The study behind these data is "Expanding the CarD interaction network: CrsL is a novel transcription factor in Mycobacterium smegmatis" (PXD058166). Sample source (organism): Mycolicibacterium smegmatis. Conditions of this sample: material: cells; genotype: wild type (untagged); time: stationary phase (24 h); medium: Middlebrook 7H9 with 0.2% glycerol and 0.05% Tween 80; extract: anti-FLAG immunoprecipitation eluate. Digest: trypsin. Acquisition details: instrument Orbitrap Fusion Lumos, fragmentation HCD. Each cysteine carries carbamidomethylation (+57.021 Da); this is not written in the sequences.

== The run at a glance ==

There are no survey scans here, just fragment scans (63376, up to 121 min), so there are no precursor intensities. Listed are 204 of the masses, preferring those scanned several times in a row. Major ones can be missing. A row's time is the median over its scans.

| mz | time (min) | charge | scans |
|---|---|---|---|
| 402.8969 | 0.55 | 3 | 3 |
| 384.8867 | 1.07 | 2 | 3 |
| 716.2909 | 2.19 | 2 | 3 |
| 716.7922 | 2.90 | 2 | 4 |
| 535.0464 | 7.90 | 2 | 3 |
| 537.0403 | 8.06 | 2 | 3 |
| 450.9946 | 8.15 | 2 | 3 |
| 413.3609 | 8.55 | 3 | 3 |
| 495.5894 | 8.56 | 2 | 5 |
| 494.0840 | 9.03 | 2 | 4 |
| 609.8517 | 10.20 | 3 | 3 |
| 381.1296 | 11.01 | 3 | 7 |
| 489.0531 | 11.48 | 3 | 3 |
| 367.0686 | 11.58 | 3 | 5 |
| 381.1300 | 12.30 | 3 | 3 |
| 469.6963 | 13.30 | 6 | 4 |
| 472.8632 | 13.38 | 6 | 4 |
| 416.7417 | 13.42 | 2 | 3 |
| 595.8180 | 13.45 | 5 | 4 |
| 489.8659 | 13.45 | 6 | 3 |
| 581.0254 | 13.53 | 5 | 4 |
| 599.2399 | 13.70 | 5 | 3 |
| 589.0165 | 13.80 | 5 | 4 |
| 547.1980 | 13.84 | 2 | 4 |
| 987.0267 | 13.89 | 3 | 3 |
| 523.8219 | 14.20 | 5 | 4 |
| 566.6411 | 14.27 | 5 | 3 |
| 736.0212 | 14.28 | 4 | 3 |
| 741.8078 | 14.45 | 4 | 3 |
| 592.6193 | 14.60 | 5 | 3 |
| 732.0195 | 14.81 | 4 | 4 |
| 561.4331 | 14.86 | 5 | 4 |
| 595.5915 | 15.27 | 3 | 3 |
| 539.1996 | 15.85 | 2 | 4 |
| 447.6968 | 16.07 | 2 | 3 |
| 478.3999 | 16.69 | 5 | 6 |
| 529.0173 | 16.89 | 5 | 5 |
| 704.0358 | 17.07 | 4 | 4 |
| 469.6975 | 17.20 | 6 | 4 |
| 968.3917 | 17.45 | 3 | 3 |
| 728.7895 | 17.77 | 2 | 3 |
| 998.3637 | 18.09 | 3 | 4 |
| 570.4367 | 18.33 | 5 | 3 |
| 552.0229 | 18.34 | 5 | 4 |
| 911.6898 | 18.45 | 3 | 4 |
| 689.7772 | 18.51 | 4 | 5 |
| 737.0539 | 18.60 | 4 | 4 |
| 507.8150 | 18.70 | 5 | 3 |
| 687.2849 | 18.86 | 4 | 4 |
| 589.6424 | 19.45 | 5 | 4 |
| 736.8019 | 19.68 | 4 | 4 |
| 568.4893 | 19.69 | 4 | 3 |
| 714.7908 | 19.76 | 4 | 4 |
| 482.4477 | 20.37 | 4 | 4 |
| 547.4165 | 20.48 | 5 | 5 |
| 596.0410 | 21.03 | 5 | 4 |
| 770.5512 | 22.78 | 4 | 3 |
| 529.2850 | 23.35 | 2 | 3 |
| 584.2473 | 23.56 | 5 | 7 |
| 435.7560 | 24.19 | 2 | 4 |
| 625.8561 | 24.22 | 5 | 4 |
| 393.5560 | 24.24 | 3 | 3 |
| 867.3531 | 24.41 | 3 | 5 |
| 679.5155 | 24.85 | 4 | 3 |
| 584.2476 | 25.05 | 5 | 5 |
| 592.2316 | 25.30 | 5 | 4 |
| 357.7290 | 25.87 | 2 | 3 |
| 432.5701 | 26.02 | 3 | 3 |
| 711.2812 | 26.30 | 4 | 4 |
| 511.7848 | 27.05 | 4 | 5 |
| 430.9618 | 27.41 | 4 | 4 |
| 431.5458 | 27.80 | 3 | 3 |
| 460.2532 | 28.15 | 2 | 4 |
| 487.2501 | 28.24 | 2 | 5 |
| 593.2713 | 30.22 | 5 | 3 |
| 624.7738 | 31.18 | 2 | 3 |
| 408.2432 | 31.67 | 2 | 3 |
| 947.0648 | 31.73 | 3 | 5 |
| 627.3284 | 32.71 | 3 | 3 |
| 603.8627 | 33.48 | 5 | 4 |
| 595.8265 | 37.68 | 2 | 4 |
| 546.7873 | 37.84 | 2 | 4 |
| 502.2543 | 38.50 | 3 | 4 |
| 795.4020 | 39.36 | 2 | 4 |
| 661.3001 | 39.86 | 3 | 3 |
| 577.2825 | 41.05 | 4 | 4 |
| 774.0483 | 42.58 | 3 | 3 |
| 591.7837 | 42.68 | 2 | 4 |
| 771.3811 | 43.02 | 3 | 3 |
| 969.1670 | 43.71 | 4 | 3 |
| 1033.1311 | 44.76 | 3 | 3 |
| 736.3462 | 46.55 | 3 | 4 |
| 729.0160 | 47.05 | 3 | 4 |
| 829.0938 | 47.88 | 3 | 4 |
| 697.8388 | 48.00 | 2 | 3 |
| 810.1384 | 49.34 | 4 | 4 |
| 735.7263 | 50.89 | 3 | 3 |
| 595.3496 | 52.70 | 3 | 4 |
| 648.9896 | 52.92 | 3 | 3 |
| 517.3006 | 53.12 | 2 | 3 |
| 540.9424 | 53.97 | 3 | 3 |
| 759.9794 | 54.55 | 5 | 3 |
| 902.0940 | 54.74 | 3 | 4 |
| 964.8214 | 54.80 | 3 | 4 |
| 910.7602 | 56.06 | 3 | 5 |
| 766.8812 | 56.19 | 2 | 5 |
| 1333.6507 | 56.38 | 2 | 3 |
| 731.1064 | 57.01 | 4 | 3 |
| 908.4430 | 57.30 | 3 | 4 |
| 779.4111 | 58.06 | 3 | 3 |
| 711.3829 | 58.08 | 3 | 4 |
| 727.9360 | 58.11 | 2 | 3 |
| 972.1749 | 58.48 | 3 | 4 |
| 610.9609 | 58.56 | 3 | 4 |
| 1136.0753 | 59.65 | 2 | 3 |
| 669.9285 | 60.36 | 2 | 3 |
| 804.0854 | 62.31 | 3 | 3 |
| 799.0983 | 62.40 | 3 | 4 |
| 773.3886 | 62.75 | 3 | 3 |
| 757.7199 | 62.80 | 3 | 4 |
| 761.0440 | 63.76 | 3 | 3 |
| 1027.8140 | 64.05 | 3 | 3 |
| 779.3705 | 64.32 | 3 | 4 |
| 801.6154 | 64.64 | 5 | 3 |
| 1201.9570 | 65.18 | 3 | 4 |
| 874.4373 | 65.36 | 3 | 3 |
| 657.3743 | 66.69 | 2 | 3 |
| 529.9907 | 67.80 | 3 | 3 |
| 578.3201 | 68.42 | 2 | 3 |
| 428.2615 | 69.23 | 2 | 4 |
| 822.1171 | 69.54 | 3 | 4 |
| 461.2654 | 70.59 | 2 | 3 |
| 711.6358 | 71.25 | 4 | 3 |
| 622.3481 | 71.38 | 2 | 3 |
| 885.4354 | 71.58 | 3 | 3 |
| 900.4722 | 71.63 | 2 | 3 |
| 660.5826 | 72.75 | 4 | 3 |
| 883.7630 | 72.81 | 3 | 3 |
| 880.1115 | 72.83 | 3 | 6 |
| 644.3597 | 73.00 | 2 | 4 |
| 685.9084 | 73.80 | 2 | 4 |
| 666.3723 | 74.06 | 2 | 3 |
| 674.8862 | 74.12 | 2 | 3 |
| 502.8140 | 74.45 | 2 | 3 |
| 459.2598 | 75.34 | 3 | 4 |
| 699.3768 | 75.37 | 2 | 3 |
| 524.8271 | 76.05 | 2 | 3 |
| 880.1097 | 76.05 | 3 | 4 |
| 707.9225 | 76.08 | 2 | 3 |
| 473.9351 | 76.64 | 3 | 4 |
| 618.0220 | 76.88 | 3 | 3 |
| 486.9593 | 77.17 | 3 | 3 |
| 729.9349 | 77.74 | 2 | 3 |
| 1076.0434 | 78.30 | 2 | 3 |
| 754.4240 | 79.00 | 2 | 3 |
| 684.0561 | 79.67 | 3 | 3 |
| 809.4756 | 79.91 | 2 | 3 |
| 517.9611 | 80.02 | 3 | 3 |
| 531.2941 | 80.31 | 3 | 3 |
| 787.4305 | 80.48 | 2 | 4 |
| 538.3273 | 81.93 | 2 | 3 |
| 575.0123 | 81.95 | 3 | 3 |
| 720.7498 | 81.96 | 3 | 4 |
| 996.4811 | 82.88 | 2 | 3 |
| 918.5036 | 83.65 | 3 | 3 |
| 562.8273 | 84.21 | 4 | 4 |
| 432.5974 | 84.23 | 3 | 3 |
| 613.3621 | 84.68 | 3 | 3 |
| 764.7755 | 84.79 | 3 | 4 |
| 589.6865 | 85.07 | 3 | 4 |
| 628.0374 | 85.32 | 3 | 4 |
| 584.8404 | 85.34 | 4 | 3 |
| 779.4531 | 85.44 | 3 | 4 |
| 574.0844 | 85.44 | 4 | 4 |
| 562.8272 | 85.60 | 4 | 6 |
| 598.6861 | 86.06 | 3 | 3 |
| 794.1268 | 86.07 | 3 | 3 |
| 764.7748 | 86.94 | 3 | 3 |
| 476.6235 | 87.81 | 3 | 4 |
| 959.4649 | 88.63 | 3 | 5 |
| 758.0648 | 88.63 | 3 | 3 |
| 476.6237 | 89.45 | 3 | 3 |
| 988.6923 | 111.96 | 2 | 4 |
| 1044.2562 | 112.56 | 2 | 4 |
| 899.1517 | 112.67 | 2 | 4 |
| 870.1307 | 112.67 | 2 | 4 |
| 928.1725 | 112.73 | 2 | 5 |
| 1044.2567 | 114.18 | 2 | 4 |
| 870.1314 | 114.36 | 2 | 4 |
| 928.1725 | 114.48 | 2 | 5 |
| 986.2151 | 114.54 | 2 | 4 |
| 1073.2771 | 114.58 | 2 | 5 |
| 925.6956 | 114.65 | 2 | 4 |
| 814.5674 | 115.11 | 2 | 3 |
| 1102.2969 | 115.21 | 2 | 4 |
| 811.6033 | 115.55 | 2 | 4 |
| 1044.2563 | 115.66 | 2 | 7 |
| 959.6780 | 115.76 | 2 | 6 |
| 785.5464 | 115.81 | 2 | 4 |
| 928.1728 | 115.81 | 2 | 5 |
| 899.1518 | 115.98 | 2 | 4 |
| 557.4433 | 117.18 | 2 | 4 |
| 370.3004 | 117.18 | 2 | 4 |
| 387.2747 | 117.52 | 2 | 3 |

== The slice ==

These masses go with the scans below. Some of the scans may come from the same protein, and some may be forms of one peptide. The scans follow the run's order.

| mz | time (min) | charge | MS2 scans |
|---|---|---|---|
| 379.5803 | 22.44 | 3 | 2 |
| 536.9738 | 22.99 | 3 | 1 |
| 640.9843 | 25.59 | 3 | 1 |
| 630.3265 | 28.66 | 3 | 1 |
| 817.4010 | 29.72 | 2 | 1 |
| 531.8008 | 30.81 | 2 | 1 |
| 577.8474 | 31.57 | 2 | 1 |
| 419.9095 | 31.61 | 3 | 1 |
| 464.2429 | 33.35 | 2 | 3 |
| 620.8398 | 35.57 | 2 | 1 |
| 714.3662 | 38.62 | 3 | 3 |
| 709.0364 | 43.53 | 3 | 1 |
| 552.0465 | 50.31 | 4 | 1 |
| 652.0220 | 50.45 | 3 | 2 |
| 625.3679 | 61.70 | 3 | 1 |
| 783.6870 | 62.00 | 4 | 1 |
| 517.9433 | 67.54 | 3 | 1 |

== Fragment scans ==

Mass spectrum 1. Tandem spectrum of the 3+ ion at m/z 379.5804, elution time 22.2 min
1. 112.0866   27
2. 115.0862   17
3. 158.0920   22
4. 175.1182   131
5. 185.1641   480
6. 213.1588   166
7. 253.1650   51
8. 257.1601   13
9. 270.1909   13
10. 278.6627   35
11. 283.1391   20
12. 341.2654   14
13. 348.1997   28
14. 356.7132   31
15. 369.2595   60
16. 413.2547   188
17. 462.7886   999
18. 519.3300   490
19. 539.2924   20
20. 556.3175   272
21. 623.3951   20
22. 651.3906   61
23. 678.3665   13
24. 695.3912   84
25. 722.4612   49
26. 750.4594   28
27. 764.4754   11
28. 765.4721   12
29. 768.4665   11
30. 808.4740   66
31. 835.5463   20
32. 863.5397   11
First choice: VLVIRPGQVR - very strong, 99%
Protein: Decaprenylphosphoryl-2-keto-beta-D-erythro-pentose reductase (dprE2, A0R610)
Marked peaks: 112.0866 [R-NH3 immonium], 158.0920 [y(1)-NH3+], 175.1182 [y(1)+], 185.1641 [a(2)+], 213.1588 [b(2)+], 257.1601 [y(2)-NH3+], 270.1909 [int. IR], 278.6627 [y(5)++], 283.1391 [int. PGQ], 348.1997 [y(6)-NH3++], 356.7132 [y(6)++], 369.2595 [int. VIR], 413.2547 [y(7)++], 462.7886 [y(8)++], 519.3300 [y(9)++], 539.2924 [y(5)-NH3+], 556.3175 [y(5)+], 695.3912 [y(6)-NH3+], 808.4740 [y(7)-NH3+], 835.5463 [a(8)+], 863.5397 [b(8)+]

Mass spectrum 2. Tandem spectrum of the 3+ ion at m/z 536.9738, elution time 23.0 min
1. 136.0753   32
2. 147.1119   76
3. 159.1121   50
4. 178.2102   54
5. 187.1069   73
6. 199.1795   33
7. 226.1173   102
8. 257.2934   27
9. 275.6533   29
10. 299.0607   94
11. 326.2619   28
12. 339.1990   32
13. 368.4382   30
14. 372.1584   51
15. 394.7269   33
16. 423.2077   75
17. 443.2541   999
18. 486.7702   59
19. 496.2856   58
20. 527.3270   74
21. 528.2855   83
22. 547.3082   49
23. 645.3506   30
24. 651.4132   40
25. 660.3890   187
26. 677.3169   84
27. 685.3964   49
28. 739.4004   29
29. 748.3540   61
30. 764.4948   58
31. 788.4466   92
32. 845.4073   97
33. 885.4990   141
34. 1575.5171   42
First choice: LIGKPAALPATDTQGR - strong, 90%
Protein: DUF190 domain-containing protein (MSMEG_2133, A0QUA3)
Marked peaks: 199.1795 [a(2)+], 423.2077 [y(8)++], 651.4132 [b(7)+], 677.3169 [y(6)+], 739.4004 [y(15)-H2O++], 748.3540 [y(7)+], 764.4948 [b(8)+], 845.4073 [y(8)+]
Probable second peptide in the scan: VSPQLTEAVK, charge 2, m/z 536.31; its peaks: 147.1119 [y(1)+], 187.1069 [b(2)+], 547.3082 [y(5)+], 660.3890 [y(6)+], 788.4466 [y(7)+], 885.4990 [y(8)+]

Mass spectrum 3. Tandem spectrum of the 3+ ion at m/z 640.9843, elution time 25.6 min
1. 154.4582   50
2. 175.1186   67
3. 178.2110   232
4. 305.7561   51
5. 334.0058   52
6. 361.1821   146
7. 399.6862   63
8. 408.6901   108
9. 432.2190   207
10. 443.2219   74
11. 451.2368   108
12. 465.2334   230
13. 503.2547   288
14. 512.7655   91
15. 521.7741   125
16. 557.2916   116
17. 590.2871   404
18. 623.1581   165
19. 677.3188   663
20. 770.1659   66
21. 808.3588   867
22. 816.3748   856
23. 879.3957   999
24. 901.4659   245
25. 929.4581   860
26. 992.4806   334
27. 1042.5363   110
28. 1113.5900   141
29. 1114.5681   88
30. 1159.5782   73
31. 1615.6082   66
First choice: MRAQGSGQIIAMSSAAGER - very strong, 99%
Protein: Decaprenylphosphoryl-2-keto-beta-D-erythro-pentose reductase (dprE2, A0R610)
Marked peaks: 175.1186 [y(1)+], 361.1821 [y(3)+], 399.6862 [b(8)-H2O++], 408.6901 [b(8)++], 432.2190 [y(4)+], 465.2334 [b(9)++], 503.2547 [y(5)+], 512.7655 [b(10)-H2O++], 521.7741 [b(10)++], 557.2916 [b(11)++], 590.2871 [y(6)+], 677.3188 [y(7)+], 808.3588 [y(8)+], 816.3748 [b(8)+], 879.3957 [y(9)+], 901.4659 [a(9)+], 929.4581 [b(9)+], 992.4806 [y(10)+], 1042.5363 [b(10)+]

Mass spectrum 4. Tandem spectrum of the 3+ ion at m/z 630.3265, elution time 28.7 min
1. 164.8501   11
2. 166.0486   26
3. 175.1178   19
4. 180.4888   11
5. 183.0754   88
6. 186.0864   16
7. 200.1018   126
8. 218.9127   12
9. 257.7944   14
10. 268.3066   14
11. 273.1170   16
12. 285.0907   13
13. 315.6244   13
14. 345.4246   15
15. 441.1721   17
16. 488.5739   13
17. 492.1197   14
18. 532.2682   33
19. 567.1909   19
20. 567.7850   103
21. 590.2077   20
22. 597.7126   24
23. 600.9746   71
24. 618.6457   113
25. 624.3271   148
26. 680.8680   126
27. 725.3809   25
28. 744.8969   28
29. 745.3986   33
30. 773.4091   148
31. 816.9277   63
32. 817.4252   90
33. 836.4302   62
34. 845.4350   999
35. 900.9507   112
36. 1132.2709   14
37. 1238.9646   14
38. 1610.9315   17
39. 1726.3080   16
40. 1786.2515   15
First choice: AQGSGQIIAMSSAAGERVR - very strong, 99%
Protein: Decaprenylphosphoryl-2-keto-beta-D-erythro-pentose reductase (dprE2, A0R610)
Marked peaks: 175.1178 [y(1)+], 183.0754 [b(2)-NH3+], 186.0864 [int. QG], 200.1018 [b(2)+], 273.1170 [int. QGS], 532.2682 [y(10)++], 567.7850 [y(11)++], 624.3271 [y(12)++], 680.8680 [y(13)++], 744.8969 [y(14)++], 745.3986 [y(14)++ iso1], 773.4091 [y(15)++], 816.9277 [y(16)++], 817.4252 [y(16)++ iso1], 836.4302 [y(17)-H2O++], 845.4350 [y(17)++], 900.9507 [y(18)-NH3++]

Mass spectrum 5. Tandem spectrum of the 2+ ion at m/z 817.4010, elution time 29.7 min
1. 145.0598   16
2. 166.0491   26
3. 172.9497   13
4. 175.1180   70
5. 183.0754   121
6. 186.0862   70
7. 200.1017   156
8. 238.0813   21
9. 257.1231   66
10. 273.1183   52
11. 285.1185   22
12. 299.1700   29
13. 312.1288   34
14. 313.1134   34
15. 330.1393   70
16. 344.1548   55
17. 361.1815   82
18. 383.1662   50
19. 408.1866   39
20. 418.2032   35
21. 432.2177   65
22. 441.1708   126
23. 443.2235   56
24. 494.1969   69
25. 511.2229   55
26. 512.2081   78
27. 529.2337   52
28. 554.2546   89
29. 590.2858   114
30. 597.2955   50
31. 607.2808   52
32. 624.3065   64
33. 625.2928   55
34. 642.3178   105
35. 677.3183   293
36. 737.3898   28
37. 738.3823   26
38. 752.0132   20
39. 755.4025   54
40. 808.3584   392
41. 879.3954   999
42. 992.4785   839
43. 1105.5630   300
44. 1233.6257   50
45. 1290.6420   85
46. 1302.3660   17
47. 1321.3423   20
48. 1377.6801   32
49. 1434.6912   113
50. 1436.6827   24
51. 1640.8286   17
Compared with scan 3, the neutral mass is about 287.14 Da lighter. Recurring here: scan 3's y(1)+, y(3)+, y(4)+, y(6)+, y(7)+, y(8)+, y(9)+ and y(10)+. Moved by the same mass: that scan's b(8)+ to 529.2337 (b(6)+ here), b(9)+ to 642.3178 (b(7)+ here), b(10)+ to 755.4025 (b(8)+ here).
First choice: AQGSGQIIAMSSAAGER - very strong, 99%
Protein: Decaprenylphosphoryl-2-keto-beta-D-erythro-pentose reductase (dprE2, A0R610)
Marked peaks: 145.0598 [int. GS], 175.1180 [y(1)+], 183.0754 [b(2)-NH3+], 186.0862 [int. QG], 200.1017 [b(2)+], 257.1231 [b(3)+], 273.1183 [int. QGS], 299.1700 [int. GQI], 330.1393 [int. QGSG], 344.1548 [b(4)+], 361.1815 [y(3)+], 383.1662 [b(5)-H2O+], 432.2177 [y(4)+], 511.2229 [b(6)-H2O+], 512.2081 [b(6)-NH3+], 529.2337 [b(6)+], 590.2858 [y(6)+], 624.3065 [b(7)-H2O+], 625.2928 [b(7)-NH3+], 642.3178 [b(7)+], 677.3183 [y(7)+], 737.3898 [b(8)-H2O+], 755.4025 [b(8)+], 808.3584 [y(8)+], 879.3954 [y(9)+], 992.4785 [y(10)+], 1105.5630 [y(11)+], 1233.6257 [y(12)+], 1290.6420 [y(13)+], 1377.6801 [y(14)+], 1434.6912 [y(15)+]

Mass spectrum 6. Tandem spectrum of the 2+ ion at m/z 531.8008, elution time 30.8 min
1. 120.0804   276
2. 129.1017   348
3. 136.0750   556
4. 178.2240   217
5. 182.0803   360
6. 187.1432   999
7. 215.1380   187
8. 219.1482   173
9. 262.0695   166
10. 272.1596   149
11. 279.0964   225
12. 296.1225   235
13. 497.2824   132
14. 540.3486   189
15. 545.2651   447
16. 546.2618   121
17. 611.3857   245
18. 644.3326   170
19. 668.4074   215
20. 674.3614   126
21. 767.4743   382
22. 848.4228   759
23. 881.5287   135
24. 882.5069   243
First choice: KAVQIAGVNY - very strong, 99%
Protein: Decaprenylphosphoryl-2-keto-beta-D-erythro-pentose reductase (dprE2, A0R610)
Marked peaks: 136.0750 [Y immonium], 182.0803 [y(1)+], 279.0964 [y(2)-NH3+], 296.1225 [y(2)+], 540.3486 [b(5)+], 611.3857 [b(6)+], 668.4074 [b(7)+], 767.4743 [b(8)+]

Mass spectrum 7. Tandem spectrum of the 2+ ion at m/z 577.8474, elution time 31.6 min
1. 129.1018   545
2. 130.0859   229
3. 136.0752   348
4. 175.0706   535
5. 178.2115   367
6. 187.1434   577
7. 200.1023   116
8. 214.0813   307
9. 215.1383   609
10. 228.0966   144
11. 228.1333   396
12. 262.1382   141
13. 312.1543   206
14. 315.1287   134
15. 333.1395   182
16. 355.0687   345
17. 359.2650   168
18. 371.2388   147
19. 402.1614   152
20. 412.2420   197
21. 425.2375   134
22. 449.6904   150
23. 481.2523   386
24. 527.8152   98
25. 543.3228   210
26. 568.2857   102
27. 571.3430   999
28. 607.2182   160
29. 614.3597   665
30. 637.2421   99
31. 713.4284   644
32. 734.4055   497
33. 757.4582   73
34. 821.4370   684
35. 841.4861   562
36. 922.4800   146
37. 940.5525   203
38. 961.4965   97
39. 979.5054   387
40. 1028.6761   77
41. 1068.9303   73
First choice: TLVQVATAPVR - very strong, 99%
Protein: Uncharacterized protein (MSMEG_5873, A0R4L2)
Marked peaks: 187.1434 [a(2)+], 215.1383 [b(2)+], 371.2388 [y(3)+], 412.2420 [y(8)-H2O++], 425.2375 [b(4)-NH3+], 543.3228 [y(5)+], 614.3597 [y(6)+], 841.4861 [y(8)+], 940.5525 [y(9)+]
Probable second peptide in the scan: SSGTSYPDVLK, charge 2, m/z 577.29; its peaks: 175.0706 [b(2)+], 333.1395 [b(4)+], 359.2650 [y(3)+], 571.3430 [y(5)+], 734.4055 [y(6)+], 821.4370 [y(7)+], 922.4800 [y(8)+], 979.5054 [y(9)+]

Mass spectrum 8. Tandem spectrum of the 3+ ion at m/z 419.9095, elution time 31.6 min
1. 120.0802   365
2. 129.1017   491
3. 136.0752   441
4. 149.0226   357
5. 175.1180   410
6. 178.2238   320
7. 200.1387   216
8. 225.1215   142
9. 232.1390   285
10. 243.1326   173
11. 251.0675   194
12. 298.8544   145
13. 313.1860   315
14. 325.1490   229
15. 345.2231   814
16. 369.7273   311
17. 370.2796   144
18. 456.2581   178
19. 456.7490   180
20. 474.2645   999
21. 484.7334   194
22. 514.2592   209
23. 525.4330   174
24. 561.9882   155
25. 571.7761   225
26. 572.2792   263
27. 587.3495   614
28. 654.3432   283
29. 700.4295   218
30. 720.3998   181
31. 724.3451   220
First choice: QVDKSLLELGR - very strong, 99%
Protein: Pyruvate kinase (pyk, I7GAS3)
Marked peaks: 175.1180 [y(1)+], 200.1387 [a(2)+], 225.1215 [int. LE-H2O], 232.1390 [y(2)+], 243.1326 [int. LE], 325.1490 [b(3)-H2O+], 345.2231 [y(3)+], 456.2581 [y(4)-H2O+], 474.2645 [y(4)+], 587.3495 [y(5)+], 654.3432 [b(6)-NH3+], 700.4295 [y(6)+]

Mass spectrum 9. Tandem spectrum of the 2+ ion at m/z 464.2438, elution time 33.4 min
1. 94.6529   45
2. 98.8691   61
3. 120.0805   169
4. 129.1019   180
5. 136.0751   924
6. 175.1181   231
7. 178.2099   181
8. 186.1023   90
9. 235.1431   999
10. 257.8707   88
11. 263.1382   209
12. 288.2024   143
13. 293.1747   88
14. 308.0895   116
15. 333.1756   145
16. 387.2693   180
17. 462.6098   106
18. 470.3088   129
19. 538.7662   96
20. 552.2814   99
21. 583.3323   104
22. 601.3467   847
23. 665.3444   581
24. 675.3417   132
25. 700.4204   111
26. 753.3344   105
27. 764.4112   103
First choice: YVMM[Oxidation]VLR - moderate, 65%; alternatively YVM[Oxidation]MVLR - very weak, 30%
Same sequence; the site is what is uncertain.
Protein: Decaprenylphosphoryl-2-keto-beta-D-erythro-pentose reductase (dprE2, A0R610)
Marked peaks, assuming the first: 136.0751 [Y immonium], 175.1181 [y(1)+], 235.1431 [a(2)+], 263.1382 [b(2)+], 288.2024 [y(2)+], 333.1756 [y(5)++], 387.2693 [y(3)+], 470.3088 [y(4)-CH4SO+], 601.3467 [y(5)-CH4SO+], 665.3444 [y(5)+], 764.4112 [y(6)+]

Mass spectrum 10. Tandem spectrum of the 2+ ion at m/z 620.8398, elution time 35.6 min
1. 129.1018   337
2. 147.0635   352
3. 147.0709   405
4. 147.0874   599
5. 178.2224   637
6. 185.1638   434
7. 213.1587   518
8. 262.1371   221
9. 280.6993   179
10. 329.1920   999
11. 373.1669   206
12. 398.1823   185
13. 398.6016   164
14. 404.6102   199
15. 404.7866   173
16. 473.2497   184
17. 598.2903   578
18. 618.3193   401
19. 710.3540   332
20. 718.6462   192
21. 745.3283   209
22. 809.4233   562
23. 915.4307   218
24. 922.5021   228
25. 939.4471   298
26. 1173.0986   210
First choice: IVLAVM[Oxidation]PGDPGR - strong, 90%
Protein: Decaprenylphosphoryl-2-keto-beta-D-erythro-pentose reductase (dprE2, A0R610)
Marked peaks: 185.1638 [a(2)+], 213.1587 [b(2)+], 329.1920 [y(3)+], 373.1669 [y(7)++], 598.2903 [y(6)+], 745.3283 [y(7)+], 915.4307 [y(9)+]

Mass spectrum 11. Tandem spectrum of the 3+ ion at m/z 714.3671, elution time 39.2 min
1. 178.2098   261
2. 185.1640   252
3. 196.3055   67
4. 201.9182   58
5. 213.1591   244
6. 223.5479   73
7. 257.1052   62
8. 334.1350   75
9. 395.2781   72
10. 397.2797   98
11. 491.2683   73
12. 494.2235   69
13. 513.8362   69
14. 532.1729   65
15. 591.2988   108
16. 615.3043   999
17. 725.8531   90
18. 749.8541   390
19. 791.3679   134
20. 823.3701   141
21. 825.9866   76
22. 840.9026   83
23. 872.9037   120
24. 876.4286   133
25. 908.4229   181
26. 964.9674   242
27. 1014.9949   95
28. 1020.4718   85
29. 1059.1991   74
First choice: IVLAVM[Oxidation]PGDPGRDAAVEQMR - strong, 90%
Protein: Decaprenylphosphoryl-2-keto-beta-D-erythro-pentose reductase (dprE2, A0R610)
Marked peaks: 185.1640 [a(2)+], 213.1591 [b(2)+], 397.2797 [b(4)+], 615.3043 [y(11)++], 749.8541 [y(14)++], 791.3679 [y(15)-CH4SO++], 823.3701 [y(15)++], 840.9026 [y(16)-CH4SO++], 872.9037 [y(16)++], 876.4286 [y(17)-CH4SO++], 908.4229 [y(17)++], 964.9674 [y(18)++]

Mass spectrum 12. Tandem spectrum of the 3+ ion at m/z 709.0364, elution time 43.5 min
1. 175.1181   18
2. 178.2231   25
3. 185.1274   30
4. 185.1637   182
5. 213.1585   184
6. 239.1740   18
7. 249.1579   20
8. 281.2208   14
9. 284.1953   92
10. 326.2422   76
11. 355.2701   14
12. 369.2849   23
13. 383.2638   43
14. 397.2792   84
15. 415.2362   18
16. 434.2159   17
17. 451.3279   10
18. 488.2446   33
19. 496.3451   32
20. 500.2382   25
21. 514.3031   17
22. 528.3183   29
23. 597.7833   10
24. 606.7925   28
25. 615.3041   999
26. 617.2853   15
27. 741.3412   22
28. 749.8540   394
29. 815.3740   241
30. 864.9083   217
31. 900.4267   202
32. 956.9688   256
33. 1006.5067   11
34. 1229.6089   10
Relative to scan 11, this peptide measures about 15.99 Da lighter. Recurring here: that scan's b(2)+, b(4)+, y(11)++ and y(14)++. Shifted by that mass, divided by the ion's charge: that scan's y(15)++ to 815.3740, y(16)++ to 864.9083, y(17)++ to 900.4267, y(18)++ to 956.9688.
First choice: IVLAVMPGDPGRDAAVEQMR - strong, 90%
Protein: Decaprenylphosphoryl-2-keto-beta-D-erythro-pentose reductase (dprE2, A0R610)
Marked peaks: 175.1181 [y(1)+], 185.1274 [int. LA], 185.1637 [a(2)+], 213.1585 [b(2)+], 284.1953 [int. VLA], 326.2422 [b(3)+], 369.2849 [a(4)+], 383.2638 [int. VLAV], 397.2792 [b(4)+], 415.2362 [int. LAVM], 434.2159 [y(3)+], 496.3451 [b(5)+], 606.7925 [y(11)-NH3++], 615.3041 [y(11)++], 741.3412 [y(14)-NH3++], 749.8540 [y(14)++], 815.3740 [y(15)++], 864.9083 [y(16)++], 900.4267 [y(17)++], 956.9688 [y(18)++], 1006.5067 [y(19)++], 1229.6089 [y(11)+]

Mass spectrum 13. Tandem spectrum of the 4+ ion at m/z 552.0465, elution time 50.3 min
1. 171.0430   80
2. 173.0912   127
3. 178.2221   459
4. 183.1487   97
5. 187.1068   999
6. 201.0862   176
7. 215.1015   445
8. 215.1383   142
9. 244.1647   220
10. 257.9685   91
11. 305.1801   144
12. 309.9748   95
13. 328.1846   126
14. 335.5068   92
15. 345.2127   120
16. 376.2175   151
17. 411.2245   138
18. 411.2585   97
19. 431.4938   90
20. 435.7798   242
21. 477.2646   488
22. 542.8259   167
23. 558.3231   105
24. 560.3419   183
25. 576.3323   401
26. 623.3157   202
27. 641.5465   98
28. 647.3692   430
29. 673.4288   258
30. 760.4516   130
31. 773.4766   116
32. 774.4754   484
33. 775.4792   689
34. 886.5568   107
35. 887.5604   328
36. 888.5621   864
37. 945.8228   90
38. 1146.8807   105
First choice: EAPLTVDKEYVAELAVTASAK - strong, 90%
Protein: Decaprenylphosphoryl-2-keto-beta-D-erythro-pentose reductase (dprE2, A0R610)
Marked peaks: 173.0912 [a(2)+], 201.0862 [b(2)+], 305.1801 [y(3)+], 376.2175 [y(4)+], 411.2245 [b(4)+], 411.2585 [int. PLTV], 477.2646 [y(5)+], 558.3231 [y(6)-H2O+], 576.3323 [y(6)+], 623.3157 [b(11)++], 647.3692 [y(7)+], 760.4516 [y(8)+]
Probable second peptide in the scan: DVLTITLTPK, charge 2, m/z 550.83; its peaks: 215.1015 [b(2)+], 244.1647 [y(2)+], 328.1846 [b(3)+], 345.2127 [y(3)+], 773.4766 [y(7)+], 886.5568 [y(8)+]

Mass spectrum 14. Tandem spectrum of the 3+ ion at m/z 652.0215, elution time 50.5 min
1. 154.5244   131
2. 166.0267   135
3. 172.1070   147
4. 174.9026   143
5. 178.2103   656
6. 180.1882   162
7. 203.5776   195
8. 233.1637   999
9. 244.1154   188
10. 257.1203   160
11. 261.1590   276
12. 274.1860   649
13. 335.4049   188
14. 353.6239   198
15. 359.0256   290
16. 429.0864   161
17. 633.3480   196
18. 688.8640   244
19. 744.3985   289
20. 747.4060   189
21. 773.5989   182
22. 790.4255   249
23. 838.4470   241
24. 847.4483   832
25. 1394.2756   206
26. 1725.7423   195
First choice: FINSVQLASHLANIGDVR - strong, 90%
Protein: O-acetylhomoserine/O-acetylserine sulfhydrylase (MSMEI_0232, I7FCS7)
Marked peaks: 233.1637 [a(2)+], 261.1590 [b(2)+], 274.1860 [y(2)+], 633.3480 [y(12)++], 688.8640 [y(13)-NH3++], 744.3985 [y(7)+], 790.4255 [y(15)++], 838.4470 [y(16)-H2O++], 847.4483 [y(16)++]

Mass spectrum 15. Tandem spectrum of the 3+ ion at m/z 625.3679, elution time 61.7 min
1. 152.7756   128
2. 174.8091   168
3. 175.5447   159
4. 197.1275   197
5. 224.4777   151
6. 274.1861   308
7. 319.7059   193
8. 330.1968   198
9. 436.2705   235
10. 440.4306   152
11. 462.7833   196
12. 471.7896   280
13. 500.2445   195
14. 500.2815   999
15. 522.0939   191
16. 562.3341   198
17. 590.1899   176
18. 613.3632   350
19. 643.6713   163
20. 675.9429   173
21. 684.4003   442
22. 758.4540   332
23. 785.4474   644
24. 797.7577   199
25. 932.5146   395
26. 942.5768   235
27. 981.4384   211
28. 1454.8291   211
First choice: LHTPLPVLAFTALPEVR - very strong, 99%
Protein: Pyruvate kinase (pyk, I7GAS3)
Marked peaks: 197.1275 [int. PV], 274.1861 [y(2)+], 330.1968 [b(6)++], 436.2705 [b(8)++], 462.7833 [b(9)-H2O++], 471.7896 [b(9)++], 500.2815 [y(4)+], 562.3341 [b(5)+], 613.3632 [y(5)+], 684.4003 [y(6)+], 758.4540 [b(7)+], 785.4474 [y(7)+], 932.5146 [y(8)+], 942.5768 [b(9)+]

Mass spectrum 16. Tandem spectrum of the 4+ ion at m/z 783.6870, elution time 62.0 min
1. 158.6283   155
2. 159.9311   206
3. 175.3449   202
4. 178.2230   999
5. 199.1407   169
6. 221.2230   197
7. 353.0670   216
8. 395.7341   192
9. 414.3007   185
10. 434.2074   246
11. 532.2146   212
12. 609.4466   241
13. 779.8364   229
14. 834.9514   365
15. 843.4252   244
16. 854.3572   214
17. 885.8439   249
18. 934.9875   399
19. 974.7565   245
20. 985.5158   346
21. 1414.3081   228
First choice: LLRPGGLVDQLTAEGGLLDRLTAENGPVTR - weak, 60%
Protein: Uncharacterized protein (MSMEG_5873, A0R4L2), if the peptide is right
Marked peaks: 834.9514 [y(16)++], 843.4252 [y(8)+], 934.9875 [y(18)++], 985.5158 [y(19)++]

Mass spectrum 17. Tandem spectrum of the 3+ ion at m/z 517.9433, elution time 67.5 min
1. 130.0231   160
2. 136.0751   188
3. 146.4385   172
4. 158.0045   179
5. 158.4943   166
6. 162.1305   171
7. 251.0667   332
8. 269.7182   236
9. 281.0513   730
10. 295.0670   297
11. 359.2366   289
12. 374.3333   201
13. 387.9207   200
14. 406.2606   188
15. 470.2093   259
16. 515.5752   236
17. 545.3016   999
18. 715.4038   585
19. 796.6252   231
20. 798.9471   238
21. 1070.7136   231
First choice: AGLDGFYLGLGEALR - weak, 60%
Protein: Decaprenylphosphoryl-2-keto-beta-D-erythro-pentose reductase (dprE2, A0R610), if the peptide is right
Marked peaks: 136.0751 [Y immonium], 359.2366 [y(3)+], 545.3016 [y(5)+], 715.4038 [y(7)+]

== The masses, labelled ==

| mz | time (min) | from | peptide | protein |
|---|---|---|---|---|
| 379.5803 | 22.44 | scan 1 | VLVIRPGQVR | dprE2 |
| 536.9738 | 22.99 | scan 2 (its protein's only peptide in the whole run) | LIGKPAALPATDTQGR | DUF190 domain-containing protein (A0QUA3) (rests on one peptide) |
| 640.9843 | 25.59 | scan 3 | MRAQGSGQIIAMSSAAGER | dprE2 |
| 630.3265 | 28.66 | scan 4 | AQGSGQIIAMSSAAGERVR | dprE2 |
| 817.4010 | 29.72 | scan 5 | AQGSGQIIAMSSAAGER | dprE2 |
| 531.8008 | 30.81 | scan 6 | KAVQIAGVNY | dprE2 |
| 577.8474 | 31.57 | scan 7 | TLVQVATAPVR | Uncharacterized protein (A0R4L2) |
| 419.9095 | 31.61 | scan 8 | QVDKSLLELGR | pyk |
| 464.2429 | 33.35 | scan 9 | YVMM[Oxidation]VLR (site uncertain) | dprE2 |
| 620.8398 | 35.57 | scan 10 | IVLAVM[Oxidation]PGDPGR | dprE2 |
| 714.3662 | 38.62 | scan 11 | IVLAVM[Oxidation]PGDPGRDAAVEQMR | dprE2 |
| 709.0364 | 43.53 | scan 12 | IVLAVMPGDPGRDAAVEQMR | dprE2 |
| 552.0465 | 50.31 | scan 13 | EAPLTVDKEYVAELAVTASAK | dprE2 |
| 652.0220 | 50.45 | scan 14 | FINSVQLASHLANIGDVR | O-acetylhomoserine/O-acetylserine sulfhydrylase (I7FCS7) |
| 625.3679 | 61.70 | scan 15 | LHTPLPVLAFTALPEVR | pyk |
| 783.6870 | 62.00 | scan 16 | LLRPGGLVDQLTAEGGLLDRLTAENGPVTR (uncertain) | Uncharacterized protein (A0R4L2), if the peptide is right |
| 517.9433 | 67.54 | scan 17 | AGLDGFYLGLGEALR (uncertain) | dprE2, if the peptide is right |

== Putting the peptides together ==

- Scans 1, 3, 4, 5, 6, 9, 10, 11, 12 and 13: 9 peptides of Decaprenylphosphoryl-2-keto-beta-D-erythro-pentose reductase (dprE2, A0R610). These scans cover residues 37-56, 111-120, 134-154, 185-194, 203-223 and 236-242 of its 254 residues. Scan 17 may belong here too.
- Scans 8 and 15: 2 peptides of Pyruvate kinase (pyk, I7GAS3). These scans cover residues 386-402 and 428-438 of its 472 residues.